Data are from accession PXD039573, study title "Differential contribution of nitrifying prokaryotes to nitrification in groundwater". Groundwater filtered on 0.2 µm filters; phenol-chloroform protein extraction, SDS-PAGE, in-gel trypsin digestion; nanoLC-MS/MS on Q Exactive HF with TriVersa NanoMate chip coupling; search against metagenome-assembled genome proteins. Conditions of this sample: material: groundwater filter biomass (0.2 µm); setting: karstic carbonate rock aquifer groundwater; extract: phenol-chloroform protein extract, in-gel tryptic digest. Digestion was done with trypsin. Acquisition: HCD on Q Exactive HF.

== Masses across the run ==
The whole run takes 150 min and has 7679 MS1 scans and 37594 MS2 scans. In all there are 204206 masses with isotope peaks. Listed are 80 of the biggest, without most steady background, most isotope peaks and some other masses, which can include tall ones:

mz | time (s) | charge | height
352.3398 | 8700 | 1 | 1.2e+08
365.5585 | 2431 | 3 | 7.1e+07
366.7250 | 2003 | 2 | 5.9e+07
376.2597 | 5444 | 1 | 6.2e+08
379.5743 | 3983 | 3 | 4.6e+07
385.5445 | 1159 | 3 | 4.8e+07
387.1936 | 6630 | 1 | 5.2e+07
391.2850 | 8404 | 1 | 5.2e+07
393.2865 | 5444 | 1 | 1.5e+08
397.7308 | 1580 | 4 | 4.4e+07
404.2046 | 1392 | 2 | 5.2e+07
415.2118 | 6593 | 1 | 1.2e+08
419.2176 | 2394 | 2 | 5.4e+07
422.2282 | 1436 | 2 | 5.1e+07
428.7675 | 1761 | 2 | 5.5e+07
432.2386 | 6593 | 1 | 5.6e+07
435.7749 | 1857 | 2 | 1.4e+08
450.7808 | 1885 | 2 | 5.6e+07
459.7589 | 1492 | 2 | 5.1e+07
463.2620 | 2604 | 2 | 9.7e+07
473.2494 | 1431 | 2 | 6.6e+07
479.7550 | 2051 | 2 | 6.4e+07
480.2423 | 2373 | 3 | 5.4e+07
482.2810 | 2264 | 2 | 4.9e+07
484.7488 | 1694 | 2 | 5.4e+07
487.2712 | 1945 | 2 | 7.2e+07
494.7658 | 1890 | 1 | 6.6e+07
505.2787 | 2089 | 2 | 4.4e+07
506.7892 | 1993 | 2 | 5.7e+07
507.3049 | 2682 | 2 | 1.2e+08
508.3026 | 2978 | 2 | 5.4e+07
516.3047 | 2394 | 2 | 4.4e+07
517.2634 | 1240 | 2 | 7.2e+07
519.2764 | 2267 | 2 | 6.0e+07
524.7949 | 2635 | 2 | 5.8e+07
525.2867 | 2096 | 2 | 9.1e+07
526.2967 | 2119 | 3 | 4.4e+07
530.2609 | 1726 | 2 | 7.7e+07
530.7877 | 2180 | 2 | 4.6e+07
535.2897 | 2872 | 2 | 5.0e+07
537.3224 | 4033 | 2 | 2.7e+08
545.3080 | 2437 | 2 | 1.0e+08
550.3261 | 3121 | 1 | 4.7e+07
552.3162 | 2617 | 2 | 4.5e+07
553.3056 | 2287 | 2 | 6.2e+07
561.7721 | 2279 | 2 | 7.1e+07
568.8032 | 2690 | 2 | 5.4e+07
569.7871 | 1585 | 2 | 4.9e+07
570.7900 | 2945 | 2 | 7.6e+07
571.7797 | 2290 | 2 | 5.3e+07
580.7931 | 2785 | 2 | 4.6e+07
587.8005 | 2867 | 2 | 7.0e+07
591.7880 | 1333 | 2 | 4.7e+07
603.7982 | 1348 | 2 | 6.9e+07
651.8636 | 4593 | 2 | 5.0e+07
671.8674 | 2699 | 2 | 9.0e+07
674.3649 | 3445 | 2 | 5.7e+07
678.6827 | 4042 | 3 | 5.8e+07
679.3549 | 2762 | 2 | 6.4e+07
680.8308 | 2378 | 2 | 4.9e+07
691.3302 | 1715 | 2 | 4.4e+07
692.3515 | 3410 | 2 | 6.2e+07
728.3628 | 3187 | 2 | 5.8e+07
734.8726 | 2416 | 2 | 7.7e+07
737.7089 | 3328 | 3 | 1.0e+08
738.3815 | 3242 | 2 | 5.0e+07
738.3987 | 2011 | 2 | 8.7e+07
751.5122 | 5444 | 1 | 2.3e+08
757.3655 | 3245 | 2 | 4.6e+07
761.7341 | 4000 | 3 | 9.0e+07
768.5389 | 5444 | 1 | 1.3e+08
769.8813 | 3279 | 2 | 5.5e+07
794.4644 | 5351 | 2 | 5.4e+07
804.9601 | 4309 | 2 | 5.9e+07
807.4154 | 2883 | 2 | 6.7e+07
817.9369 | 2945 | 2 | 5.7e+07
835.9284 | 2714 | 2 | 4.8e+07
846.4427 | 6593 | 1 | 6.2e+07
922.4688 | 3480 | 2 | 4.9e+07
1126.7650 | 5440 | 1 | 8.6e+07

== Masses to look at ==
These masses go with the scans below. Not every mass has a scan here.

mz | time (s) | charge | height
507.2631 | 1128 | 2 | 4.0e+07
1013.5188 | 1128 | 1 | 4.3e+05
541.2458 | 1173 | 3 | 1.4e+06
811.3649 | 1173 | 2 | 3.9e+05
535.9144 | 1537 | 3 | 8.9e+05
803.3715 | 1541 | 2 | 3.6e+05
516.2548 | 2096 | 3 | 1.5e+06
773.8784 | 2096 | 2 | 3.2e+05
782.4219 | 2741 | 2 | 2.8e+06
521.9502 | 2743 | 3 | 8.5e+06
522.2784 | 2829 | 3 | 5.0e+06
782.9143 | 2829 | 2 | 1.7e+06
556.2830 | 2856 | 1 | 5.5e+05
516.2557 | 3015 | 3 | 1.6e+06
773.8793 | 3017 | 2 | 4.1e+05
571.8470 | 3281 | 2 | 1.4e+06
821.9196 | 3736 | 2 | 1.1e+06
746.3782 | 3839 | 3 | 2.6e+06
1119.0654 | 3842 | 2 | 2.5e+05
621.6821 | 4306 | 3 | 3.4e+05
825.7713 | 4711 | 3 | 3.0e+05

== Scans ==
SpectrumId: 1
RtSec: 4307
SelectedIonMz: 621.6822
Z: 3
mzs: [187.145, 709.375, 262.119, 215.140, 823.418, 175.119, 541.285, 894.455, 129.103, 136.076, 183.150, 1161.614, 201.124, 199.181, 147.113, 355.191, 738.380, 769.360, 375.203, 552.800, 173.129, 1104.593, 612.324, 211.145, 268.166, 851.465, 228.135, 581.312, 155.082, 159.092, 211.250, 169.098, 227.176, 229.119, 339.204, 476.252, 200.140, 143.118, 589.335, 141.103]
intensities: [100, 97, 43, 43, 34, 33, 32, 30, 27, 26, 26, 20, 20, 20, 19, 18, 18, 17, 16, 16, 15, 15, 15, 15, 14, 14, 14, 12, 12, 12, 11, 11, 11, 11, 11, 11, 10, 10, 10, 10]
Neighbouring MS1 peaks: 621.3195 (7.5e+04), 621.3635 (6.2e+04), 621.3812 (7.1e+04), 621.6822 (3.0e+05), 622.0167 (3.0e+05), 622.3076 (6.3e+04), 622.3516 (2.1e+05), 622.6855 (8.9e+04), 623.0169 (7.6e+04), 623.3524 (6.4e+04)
Labelled peaks:
141.10	internal PA-CO
155.08	internal GP
169.10	internal PA
175.12	y1
183.15	internal PL-CO
187.15	a2
199.18	internal II-CO
200.14	internal NI-CO
211.15	internal PL
215.14	b2
227.18	internal II
228.14	internal NI
262.12	internal FN
268.17	internal IGP
339.20	internal GPLA
355.19	y7(2+)
375.20	internal IFN
476.25	b4
541.29	y5
552.80	y11(2+)
581.31	y12(2+)
589.34	b5
612.32	y6
709.38	y7
823.42	y8
894.46	y9
1104.59	y11
1161.61	y12
Assignment: TIFNIIGPLANPAGATHR
P(correct): 99%

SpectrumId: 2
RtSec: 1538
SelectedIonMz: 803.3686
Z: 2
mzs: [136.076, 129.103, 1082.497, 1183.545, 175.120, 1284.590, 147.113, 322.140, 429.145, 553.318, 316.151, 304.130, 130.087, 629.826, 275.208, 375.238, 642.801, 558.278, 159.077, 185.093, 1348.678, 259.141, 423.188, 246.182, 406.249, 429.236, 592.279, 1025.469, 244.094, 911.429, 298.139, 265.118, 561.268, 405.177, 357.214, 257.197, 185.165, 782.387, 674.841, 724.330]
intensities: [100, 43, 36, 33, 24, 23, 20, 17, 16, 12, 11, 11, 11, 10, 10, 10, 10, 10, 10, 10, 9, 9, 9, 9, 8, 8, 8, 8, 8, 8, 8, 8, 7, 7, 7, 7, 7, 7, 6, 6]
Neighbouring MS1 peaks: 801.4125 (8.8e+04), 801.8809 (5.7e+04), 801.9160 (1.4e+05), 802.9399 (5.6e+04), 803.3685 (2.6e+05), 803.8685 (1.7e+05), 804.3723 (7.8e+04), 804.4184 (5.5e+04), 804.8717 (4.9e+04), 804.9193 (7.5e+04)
Labelled peaks:
129.10	y1-H2O
130.09	y1-NH3
136.08	Y immonium
147.11	y1
159.08	b2
244.09	internal NE
257.20	y2-H2O
265.12	internal YT
275.21	y2
304.13	b3-H2O
322.14	b3
405.18	b4-H2O
406.25	y3
423.19	b4
553.32	y4
592.28	y10(2+)
642.80	y11(2+)
724.33	y12(2+)
782.39	y6
911.43	y7
1025.47	y8
1082.50	y9
1183.55	y10
1284.59	y11
Assignment: TGYTTGNENDFMKK
P(correct): 99%

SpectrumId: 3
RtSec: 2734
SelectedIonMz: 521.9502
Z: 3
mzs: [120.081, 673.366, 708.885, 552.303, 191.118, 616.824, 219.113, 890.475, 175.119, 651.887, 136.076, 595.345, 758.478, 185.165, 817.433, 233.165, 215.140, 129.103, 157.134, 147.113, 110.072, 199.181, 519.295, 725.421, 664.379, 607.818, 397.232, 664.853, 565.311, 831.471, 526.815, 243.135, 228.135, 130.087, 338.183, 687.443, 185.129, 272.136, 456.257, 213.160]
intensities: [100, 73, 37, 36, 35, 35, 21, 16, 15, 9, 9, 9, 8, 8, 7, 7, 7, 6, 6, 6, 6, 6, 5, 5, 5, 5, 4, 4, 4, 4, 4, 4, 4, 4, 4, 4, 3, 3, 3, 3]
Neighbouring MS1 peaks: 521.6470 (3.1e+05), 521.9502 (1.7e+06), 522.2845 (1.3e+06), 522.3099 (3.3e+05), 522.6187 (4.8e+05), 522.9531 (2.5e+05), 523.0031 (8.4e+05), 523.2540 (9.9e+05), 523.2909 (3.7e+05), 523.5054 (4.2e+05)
Labelled peaks:
120.08	F immonium
136.08	Y immonium
157.13	internal AL-CO
175.12	y1
185.13	internal AL
191.12	a2
215.14	internal LE-CO
219.11	b2
228.14	internal IN
243.14	internal LE
272.14	y2-NH3
456.26	internal LEGR
552.30	y9(2+)
565.31	y4
607.82	y10-H2O(2+)
616.82	y10(2+)
664.38	y5
664.85	y11-NH3(2+)
673.37	y11(2+)
708.89	y12(2+)
890.48	y7
Assignment: FALEGRPEVYINR
P(correct): 99%

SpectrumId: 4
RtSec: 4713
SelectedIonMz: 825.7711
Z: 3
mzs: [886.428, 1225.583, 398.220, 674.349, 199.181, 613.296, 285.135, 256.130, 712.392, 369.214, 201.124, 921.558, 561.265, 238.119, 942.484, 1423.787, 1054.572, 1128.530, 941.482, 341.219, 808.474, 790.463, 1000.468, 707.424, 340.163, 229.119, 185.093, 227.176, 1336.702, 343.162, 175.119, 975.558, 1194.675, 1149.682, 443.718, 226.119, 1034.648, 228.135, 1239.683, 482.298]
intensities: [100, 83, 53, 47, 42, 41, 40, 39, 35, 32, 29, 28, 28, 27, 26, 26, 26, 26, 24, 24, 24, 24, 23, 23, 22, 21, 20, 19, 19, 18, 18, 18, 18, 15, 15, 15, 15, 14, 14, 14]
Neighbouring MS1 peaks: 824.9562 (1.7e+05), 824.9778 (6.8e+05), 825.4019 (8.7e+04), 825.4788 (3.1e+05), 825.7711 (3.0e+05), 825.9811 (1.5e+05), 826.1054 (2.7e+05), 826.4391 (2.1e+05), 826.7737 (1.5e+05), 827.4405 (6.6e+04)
Labelled peaks:
175.12	y1
199.18	internal LI-CO
201.12	internal VT
226.12	internal PGA
227.18	internal LI
229.12	internal ID
238.12	internal TPG-H2O
256.13	internal TPG
285.14	b2
340.16	internal PGAN
398.22	b3
443.72	y8(2+)
561.27	y5
613.30	y12(2+)
674.35	y6
707.42	b6
790.46	b7-H2O
808.47	b7
886.43	y8
921.56	b8
1000.47	y9
1034.65	b9
1128.53	y11
1225.58	y12
Assignment: FHLPIVTLIDTPGANPDIGAEER
P(correct): 99%

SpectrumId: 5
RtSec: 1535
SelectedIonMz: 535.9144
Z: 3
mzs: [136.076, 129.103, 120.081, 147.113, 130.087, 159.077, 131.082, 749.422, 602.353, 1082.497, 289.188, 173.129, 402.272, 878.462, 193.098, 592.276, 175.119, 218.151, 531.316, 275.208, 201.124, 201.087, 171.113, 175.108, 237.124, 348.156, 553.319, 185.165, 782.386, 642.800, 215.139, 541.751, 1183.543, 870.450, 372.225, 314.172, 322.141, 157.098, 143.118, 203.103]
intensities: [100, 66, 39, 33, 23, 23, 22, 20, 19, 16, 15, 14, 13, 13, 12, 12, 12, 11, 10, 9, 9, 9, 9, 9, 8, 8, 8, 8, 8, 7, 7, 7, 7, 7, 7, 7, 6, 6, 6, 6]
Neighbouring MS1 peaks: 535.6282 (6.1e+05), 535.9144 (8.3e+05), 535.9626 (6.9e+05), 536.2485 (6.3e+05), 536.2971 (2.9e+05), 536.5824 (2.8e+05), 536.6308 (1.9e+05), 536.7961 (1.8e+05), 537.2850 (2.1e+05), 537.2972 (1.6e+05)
Same neutral mass as scan 2, at another charge and at about the same time. The peaks in common include that scan's y1, y2, y4, y6, y9, y10, y10(2+) and y11(2+).
Labelled peaks:
120.08	F immonium
129.10	y1-H2O
130.09	y1-NH3
131.08	a2
136.08	Y immonium
147.11	y1
159.08	b2
175.11	internal TT-CO
203.10	internal TT
275.21	y2
322.14	b3
541.75	y9(2+)
553.32	y4
592.28	y10(2+)
642.80	y11(2+)
782.39	y6
1082.50	y9
1183.54	y10
Assignment: TGYTTGNENDFMKK
P(correct): 99%

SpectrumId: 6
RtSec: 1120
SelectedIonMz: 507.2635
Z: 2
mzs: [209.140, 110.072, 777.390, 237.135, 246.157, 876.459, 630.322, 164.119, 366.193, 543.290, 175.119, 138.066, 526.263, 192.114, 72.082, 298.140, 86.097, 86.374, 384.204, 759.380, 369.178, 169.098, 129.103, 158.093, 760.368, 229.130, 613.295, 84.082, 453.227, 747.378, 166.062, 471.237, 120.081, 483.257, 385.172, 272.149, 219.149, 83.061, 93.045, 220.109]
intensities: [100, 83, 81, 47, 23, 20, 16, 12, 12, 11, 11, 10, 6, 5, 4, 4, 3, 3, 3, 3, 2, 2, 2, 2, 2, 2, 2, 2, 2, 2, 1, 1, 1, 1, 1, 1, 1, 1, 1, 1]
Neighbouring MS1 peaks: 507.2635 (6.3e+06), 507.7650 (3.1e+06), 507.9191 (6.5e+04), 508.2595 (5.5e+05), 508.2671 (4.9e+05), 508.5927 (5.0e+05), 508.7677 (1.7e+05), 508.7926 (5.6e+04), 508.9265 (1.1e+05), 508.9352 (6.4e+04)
Labelled peaks:
72.08	V immonium
110.07	H immonium
120.08	F immonium
158.09	y1-NH3
169.10	internal PA
175.12	y1
209.14	a2
229.13	y2-NH3
237.14	b2
246.16	y2
272.15	y5(2+)
298.14	internal PAE
366.19	b3-H2O
369.18	internal PAEA
384.20	b3
385.17	internal SPAE
453.23	b4-H2O
471.24	b4
526.26	y5-NH3
543.29	y5
613.30	y6-NH3
630.32	y6
759.38	y7-H2O
760.37	y7-NH3
777.39	y7
876.46	y8
Assignment: HVFSPAEAR
P(correct): 99%

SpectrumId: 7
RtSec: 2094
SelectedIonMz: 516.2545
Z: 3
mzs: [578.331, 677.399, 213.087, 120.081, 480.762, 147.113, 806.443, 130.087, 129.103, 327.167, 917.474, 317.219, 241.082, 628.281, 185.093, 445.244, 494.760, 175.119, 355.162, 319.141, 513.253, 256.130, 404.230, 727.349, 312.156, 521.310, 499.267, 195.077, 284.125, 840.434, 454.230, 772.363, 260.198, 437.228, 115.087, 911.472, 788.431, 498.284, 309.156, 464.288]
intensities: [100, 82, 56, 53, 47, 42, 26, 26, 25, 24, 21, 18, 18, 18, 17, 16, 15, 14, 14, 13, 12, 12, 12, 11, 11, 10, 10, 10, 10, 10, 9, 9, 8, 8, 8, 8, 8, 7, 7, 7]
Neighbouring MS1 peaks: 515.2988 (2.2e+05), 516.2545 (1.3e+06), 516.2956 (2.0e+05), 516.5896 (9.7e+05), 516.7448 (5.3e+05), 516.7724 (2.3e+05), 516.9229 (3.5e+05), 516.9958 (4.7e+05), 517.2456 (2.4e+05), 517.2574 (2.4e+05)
Labelled peaks:
120.08	F immonium
175.12	y1
513.25	y4
628.28	y5
727.35	y6
840.43	y7
Assignment: FNNMLSLVDSHNR
P(correct): 90%

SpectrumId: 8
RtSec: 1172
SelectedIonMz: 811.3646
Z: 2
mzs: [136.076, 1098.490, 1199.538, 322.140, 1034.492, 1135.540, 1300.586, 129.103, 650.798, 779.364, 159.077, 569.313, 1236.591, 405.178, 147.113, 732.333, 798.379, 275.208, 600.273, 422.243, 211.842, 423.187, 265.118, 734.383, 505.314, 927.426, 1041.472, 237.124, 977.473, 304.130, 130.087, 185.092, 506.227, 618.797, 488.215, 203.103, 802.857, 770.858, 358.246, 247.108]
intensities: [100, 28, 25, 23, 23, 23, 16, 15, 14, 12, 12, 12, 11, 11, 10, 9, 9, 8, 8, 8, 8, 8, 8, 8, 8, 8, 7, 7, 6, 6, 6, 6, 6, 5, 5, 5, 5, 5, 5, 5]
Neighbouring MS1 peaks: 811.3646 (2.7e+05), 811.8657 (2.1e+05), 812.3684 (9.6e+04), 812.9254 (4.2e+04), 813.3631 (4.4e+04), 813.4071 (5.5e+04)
Against scan 2, the neutral mass is about 15.99 Da heavier. Shared peaks include scan 2's b2, b3, b4, y1 and y2. Shifted by that mass: scan 2's y3 to 422.24, y4 to 569.31, y6 to 798.38, y7 to 927.43, y8 to 1041.47.
Labelled peaks:
129.10	y1-H2O
130.09	y1-NH3
136.08	Y immonium
147.11	y1
159.08	b2
185.09	internal TT-H2O
203.10	internal TT
237.12	internal YT-CO
247.11	internal YT-H2O
265.12	internal YT
275.21	y2
304.13	b3-H2O
322.14	b3
358.25	y3-CH4SO
405.18	b4-H2O
422.24	y3
423.19	b4
505.31	y4-CH4SO
506.23	b5-H2O
569.31	y4
600.27	y10(2+)
618.80	y11-CH4SO(2+)
650.80	y11(2+)
732.33	y12(2+)
734.38	y6-CH4SO
779.36	prec-CH4SO(2+)
798.38	y6
802.86	prec-NH3(2+)
927.43	y7
977.47	y8-CH4SO
1034.49	y9-CH4SO
1041.47	y8
1098.49	y9
1135.54	y10-CH4SO
1199.54	y10
1236.59	y11-CH4SO
1300.59	y11
Assignment: TGYTTGNENDFM(ox)KK
P(correct): 99%

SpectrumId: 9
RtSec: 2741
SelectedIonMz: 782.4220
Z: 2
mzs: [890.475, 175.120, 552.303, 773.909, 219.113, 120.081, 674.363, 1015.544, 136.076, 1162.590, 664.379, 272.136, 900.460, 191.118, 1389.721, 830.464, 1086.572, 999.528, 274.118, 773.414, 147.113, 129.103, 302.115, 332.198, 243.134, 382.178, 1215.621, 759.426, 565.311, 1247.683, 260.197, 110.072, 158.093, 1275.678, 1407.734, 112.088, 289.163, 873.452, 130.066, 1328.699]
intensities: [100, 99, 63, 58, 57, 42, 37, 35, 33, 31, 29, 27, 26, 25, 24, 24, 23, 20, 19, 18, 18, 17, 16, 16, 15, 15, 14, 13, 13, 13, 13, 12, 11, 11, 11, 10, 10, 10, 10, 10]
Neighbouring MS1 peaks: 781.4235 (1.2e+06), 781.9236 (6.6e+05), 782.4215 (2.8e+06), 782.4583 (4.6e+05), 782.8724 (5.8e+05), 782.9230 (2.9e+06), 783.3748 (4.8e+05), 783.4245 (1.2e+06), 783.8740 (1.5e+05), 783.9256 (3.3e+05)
The same neutral mass as scan 3, at another charge and at about the same time. The peaks in common include scan 3's b2, y1, y4, y5, y7 and y9(2+).
Labelled peaks:
112.09	R-NH3 immonium
120.08	F immonium
136.08	Y immonium
158.09	y1-NH3
175.12	y1
191.12	a2
219.11	b2
243.13	internal LE
272.14	y2-NH3
289.16	y2
332.20	b3
552.30	y9(2+)
565.31	y4
664.38	y5
674.36	b6
773.41	prec-H2O(2+)
773.91	prec-NH3(2+)
873.45	y7-NH3
890.48	y7
900.46	b8
999.53	b9
1086.57	y9-NH3
1162.59	b10
1215.62	y10-NH3
1247.68	a11
1275.68	b11
1328.70	y11-NH3
1389.72	b12
Assignment: FALEGRPEVYINR
P(correct): 99%

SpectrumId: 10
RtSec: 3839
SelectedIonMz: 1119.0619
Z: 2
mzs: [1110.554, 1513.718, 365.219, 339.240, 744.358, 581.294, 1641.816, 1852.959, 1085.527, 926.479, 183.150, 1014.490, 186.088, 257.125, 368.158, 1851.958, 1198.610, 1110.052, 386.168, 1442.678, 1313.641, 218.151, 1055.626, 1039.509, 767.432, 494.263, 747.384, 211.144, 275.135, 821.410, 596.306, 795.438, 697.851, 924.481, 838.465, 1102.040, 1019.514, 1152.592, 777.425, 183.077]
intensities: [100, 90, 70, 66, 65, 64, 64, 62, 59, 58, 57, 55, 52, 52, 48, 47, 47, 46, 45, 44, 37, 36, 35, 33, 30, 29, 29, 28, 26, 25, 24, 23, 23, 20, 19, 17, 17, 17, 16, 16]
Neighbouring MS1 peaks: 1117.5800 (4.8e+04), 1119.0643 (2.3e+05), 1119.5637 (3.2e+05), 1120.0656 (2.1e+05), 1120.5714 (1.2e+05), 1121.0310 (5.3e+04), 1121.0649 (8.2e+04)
Labelled peaks:
183.15	internal PI-CO
186.09	b2
211.14	internal PI
218.15	y2
257.13	b3
339.24	internal PIK
365.22	y3
368.16	b4-H2O
386.17	b4
494.26	y4
581.29	y5
596.31	b6
697.85	b14(2+)
744.36	y6
747.38	b15(2+)
777.43	b8-H2O
795.44	b8
821.41	y15(2+)
924.48	b9
926.48	y17(2+)
1014.49	y9
1039.51	b10
1085.53	y10
1110.05	prec-H2O(2+)
1110.55	prec-NH3(2+)
1152.59	b11
1198.61	y11
1313.64	y12
1442.68	y13
1513.72	y14
1641.82	y15
1851.96	y17
1852.96	y17 iso1
Assignment: ANAEPIKAEDIAGNVYSEFAK
P(correct): 99%

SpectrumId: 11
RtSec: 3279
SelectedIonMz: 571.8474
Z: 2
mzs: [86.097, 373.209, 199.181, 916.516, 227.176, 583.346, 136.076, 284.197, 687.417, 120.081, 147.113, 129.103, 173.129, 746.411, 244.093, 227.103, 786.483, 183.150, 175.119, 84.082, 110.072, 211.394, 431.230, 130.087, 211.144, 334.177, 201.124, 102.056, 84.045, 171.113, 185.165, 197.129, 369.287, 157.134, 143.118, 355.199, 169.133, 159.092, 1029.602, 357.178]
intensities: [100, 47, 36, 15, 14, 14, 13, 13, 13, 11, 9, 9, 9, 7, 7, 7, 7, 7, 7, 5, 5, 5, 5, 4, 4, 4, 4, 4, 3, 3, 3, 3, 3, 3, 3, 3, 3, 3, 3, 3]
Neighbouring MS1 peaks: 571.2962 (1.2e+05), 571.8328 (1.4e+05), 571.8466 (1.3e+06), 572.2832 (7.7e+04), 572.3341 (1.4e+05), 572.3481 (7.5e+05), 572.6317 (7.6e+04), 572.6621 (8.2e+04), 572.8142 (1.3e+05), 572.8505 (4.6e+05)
Labelled peaks:
84.05	E-H2O immonium
84.08	K-NH3 immonium
86.10	L/I immonium
102.06	E immonium
129.10	y1-H2O
130.09	y1-NH3
136.08	Y immonium
143.12	internal LG-CO
147.11	y1
171.11	internal LG
183.15	internal PI-CO
199.18	a2
211.14	internal PI
227.10	internal PE
227.18	b2
284.20	b3
334.18	internal GLY
355.20	y3-H2O
373.21	y3
431.23	internal GLYP
583.35	y5
746.41	y6
916.52	y8
1029.60	y9
Assignment: ILGLYPIPEK
P(correct): 99%

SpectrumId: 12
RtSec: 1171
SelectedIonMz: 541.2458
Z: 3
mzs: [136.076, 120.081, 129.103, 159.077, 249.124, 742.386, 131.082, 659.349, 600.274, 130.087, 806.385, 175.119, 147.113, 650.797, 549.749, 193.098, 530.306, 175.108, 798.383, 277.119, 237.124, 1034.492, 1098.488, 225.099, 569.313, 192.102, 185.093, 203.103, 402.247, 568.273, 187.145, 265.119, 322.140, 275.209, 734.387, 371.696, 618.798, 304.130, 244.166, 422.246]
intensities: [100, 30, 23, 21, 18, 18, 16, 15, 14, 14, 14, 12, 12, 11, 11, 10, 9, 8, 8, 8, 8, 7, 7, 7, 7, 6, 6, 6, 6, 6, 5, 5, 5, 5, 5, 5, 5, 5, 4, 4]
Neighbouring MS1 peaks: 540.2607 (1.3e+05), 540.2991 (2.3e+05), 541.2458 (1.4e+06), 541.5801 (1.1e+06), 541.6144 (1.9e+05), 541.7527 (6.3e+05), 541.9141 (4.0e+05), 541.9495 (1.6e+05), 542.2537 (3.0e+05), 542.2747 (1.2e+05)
Same neutral mass as scan 8, in a different charge state and at about the same time. The peaks in common include scan 8's y1, y2, y3, y4, y6, y9, y10(2+) and y11(2+).
Labelled peaks:
120.08	F immonium
129.10	y1-H2O
130.09	y1-NH3
131.08	a2
136.08	Y immonium
147.11	y1
159.08	b2
175.11	internal TT-CO
185.09	internal TT-H2O
203.10	internal TT
237.12	internal YT-CO
265.12	internal YT
275.21	y2
304.13	b3-H2O
322.14	b3
422.25	y3
549.75	y9(2+)
568.27	y10-CH4SO(2+)
569.31	y4
600.27	y10(2+)
618.80	y11-CH4SO(2+)
650.80	y11(2+)
734.39	y6-CH4SO
798.38	y6
1034.49	y9-CH4SO
1098.49	y9
Assignment: TGYTTGNENDFM(ox)KK
P(correct): 99%

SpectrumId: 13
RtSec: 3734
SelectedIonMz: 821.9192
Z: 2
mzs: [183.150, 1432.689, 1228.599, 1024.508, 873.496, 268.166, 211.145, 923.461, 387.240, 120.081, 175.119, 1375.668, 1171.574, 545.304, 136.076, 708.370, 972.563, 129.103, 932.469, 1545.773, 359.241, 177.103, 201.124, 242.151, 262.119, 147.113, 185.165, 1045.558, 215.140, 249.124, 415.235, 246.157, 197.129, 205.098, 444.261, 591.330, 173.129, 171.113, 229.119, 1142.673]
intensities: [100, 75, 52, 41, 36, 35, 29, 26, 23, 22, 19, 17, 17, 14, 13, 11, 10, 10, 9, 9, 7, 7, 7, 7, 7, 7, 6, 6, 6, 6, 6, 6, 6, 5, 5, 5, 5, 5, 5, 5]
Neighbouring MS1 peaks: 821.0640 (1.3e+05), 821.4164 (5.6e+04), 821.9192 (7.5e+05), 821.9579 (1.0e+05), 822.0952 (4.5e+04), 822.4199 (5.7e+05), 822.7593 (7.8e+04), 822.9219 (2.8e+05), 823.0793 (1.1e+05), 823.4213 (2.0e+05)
Labelled peaks:
120.08	F immonium
136.08	Y immonium
171.11	internal IG
175.12	y1
177.10	internal GF-CO
183.15	a2
205.10	internal GF
211.15	b2
246.16	y2
249.12	internal FT
262.12	internal GFG
268.17	b3
359.24	y3
387.24	a4
415.24	b4
545.30	y5
708.37	y6
923.46	y8
1024.51	y9
1171.57	y10
1228.60	y11
1375.67	y12
1432.69	y13
1545.77	y14
Assignment: PIGFGFTTNYGEIAR
P(correct): 99%

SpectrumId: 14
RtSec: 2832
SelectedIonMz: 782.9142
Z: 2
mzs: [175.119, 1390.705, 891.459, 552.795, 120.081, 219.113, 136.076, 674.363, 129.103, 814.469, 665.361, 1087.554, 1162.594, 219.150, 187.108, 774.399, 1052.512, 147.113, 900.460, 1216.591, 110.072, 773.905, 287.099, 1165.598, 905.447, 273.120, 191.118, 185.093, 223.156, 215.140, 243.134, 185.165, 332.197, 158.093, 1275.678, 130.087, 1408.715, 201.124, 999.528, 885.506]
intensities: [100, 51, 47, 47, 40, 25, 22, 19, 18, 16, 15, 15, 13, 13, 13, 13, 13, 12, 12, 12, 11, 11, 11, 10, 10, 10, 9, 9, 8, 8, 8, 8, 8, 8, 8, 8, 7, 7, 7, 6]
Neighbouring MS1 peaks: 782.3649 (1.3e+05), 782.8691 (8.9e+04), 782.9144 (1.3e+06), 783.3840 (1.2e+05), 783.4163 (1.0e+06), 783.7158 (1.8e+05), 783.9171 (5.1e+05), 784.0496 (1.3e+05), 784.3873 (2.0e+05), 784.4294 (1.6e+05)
Against scan 9, this peptide measures about 0.98 Da heavier. Recurring here: scan 9's b2, b3, b6, b8, b9, b10, b11 and y1. Shifted by that mass, divided by the ion's charge: scan 9's b12 to 1390.71, y5 to 665.36, y7 to 891.46, y9(2+) to 552.80.
Labelled peaks:
120.08	F immonium
136.08	Y immonium
158.09	y1-NH3
175.12	y1
191.12	a2
215.14	internal LE-CO
219.11	b2
243.13	internal LE
273.12	y2-NH3
332.20	b3
552.80	y9(2+)
665.36	y5
674.36	b6
773.91	prec-H2O(2+)
774.40	prec-NH3(2+)
891.46	y7
900.46	b8
999.53	b9
1087.55	y9-NH3
1162.59	b10
1216.59	y10-NH3
1275.68	b11
1390.71	b12
Assignment: FALEGRPEVYIN(deam)R
P(correct): 99%

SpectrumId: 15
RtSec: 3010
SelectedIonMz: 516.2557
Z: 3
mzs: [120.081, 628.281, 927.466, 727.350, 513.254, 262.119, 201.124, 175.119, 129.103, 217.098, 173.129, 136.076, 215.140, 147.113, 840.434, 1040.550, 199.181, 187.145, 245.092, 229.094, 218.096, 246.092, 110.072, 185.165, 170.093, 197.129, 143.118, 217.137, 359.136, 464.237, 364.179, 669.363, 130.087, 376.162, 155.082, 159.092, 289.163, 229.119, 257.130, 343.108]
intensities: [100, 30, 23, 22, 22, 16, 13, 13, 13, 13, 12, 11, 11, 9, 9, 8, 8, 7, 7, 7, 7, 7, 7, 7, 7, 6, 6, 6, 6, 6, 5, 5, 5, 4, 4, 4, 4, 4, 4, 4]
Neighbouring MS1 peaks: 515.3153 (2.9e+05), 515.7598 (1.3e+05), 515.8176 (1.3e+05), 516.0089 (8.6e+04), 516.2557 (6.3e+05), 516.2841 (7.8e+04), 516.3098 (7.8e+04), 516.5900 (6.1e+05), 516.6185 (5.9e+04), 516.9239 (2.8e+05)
The same precursor as scan 7, but 15 min later. Recurring here: scan 7's y1, y4, y5, y6 and y7.
Labelled peaks:
110.07	H immonium
120.08	F immonium
173.13	internal LS-CO
175.12	y1
201.12	internal LS
218.10	internal NM-CO
229.09	internal NN
245.09	b2-NH3
246.09	internal NM
257.13	y4(2+)
262.12	b2
289.16	y2
359.14	b3-NH3
364.18	y6(2+)
376.16	b3
464.24	y8(2+)
513.25	y4
628.28	y5
727.35	y6
840.43	y7
927.47	y8
1040.55	y9
Assignment: FNNMLSLVDSHNR
P(correct): 99%

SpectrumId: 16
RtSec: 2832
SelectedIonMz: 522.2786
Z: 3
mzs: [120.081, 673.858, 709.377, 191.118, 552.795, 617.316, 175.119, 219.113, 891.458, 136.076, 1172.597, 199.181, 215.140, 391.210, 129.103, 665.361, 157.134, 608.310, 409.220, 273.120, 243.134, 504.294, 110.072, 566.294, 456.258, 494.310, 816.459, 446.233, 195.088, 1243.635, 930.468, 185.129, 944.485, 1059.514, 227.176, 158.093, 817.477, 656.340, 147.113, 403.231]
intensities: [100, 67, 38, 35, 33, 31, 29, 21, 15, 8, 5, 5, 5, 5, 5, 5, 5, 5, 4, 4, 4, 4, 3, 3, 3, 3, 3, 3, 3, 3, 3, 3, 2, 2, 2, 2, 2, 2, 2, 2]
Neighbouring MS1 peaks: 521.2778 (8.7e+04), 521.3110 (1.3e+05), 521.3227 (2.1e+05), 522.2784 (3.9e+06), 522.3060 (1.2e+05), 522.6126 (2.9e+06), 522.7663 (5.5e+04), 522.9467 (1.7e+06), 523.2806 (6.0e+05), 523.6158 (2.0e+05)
The same neutral mass as scan 14, in a different charge state and at about the same time. The peaks in common include scan 14's b2, y1, y5, y7 and y9(2+).
Labelled peaks:
120.08	F immonium
136.08	Y immonium
157.13	internal AL-CO
158.09	y1-NH3
175.12	y1
185.13	internal AL
191.12	a2
215.14	internal LE-CO
219.11	b2
243.13	internal LE
273.12	y2-NH3
403.23	y3
446.23	y7(2+)
456.26	internal LEGR
552.80	y9(2+)
566.29	y4
608.31	y10-H2O(2+)
617.32	y10(2+)
665.36	y5
673.86	y11(2+)
709.38	y12(2+)
891.46	y7
Assignment: FALEGRPEVYIN(deam)R
P(correct): 99%

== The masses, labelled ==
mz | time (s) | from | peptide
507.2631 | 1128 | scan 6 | HVFSPAEAR
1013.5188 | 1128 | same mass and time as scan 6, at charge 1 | HVFSPAEAR
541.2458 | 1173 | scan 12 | TGYTTGNENDFM(ox)KK
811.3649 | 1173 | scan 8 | TGYTTGNENDFM(ox)KK
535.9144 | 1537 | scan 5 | TGYTTGNENDFMKK
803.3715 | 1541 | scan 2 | TGYTTGNENDFMKK
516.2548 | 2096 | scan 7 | FNNMLSLVDSHNR
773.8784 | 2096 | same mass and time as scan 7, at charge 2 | FNNMLSLVDSHNR
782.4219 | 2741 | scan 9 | FALEGRPEVYINR
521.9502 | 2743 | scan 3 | FALEGRPEVYINR
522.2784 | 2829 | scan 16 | FALEGRPEVYIN(deam)R
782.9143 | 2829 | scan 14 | FALEGRPEVYIN(deam)R
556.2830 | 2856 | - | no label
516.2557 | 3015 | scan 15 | FNNMLSLVDSHNR
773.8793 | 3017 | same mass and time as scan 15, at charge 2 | FNNMLSLVDSHNR
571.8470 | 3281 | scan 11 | ILGLYPIPEK
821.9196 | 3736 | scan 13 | PIGFGFTTNYGEIAR
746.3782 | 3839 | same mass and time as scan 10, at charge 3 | ANAEPIKAEDIAGNVYSEFAK
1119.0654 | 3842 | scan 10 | ANAEPIKAEDIAGNVYSEFAK
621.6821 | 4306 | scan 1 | TIFNIIGPLANPAGATHR
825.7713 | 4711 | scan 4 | FHLPIVTLIDTPGANPDIGAEER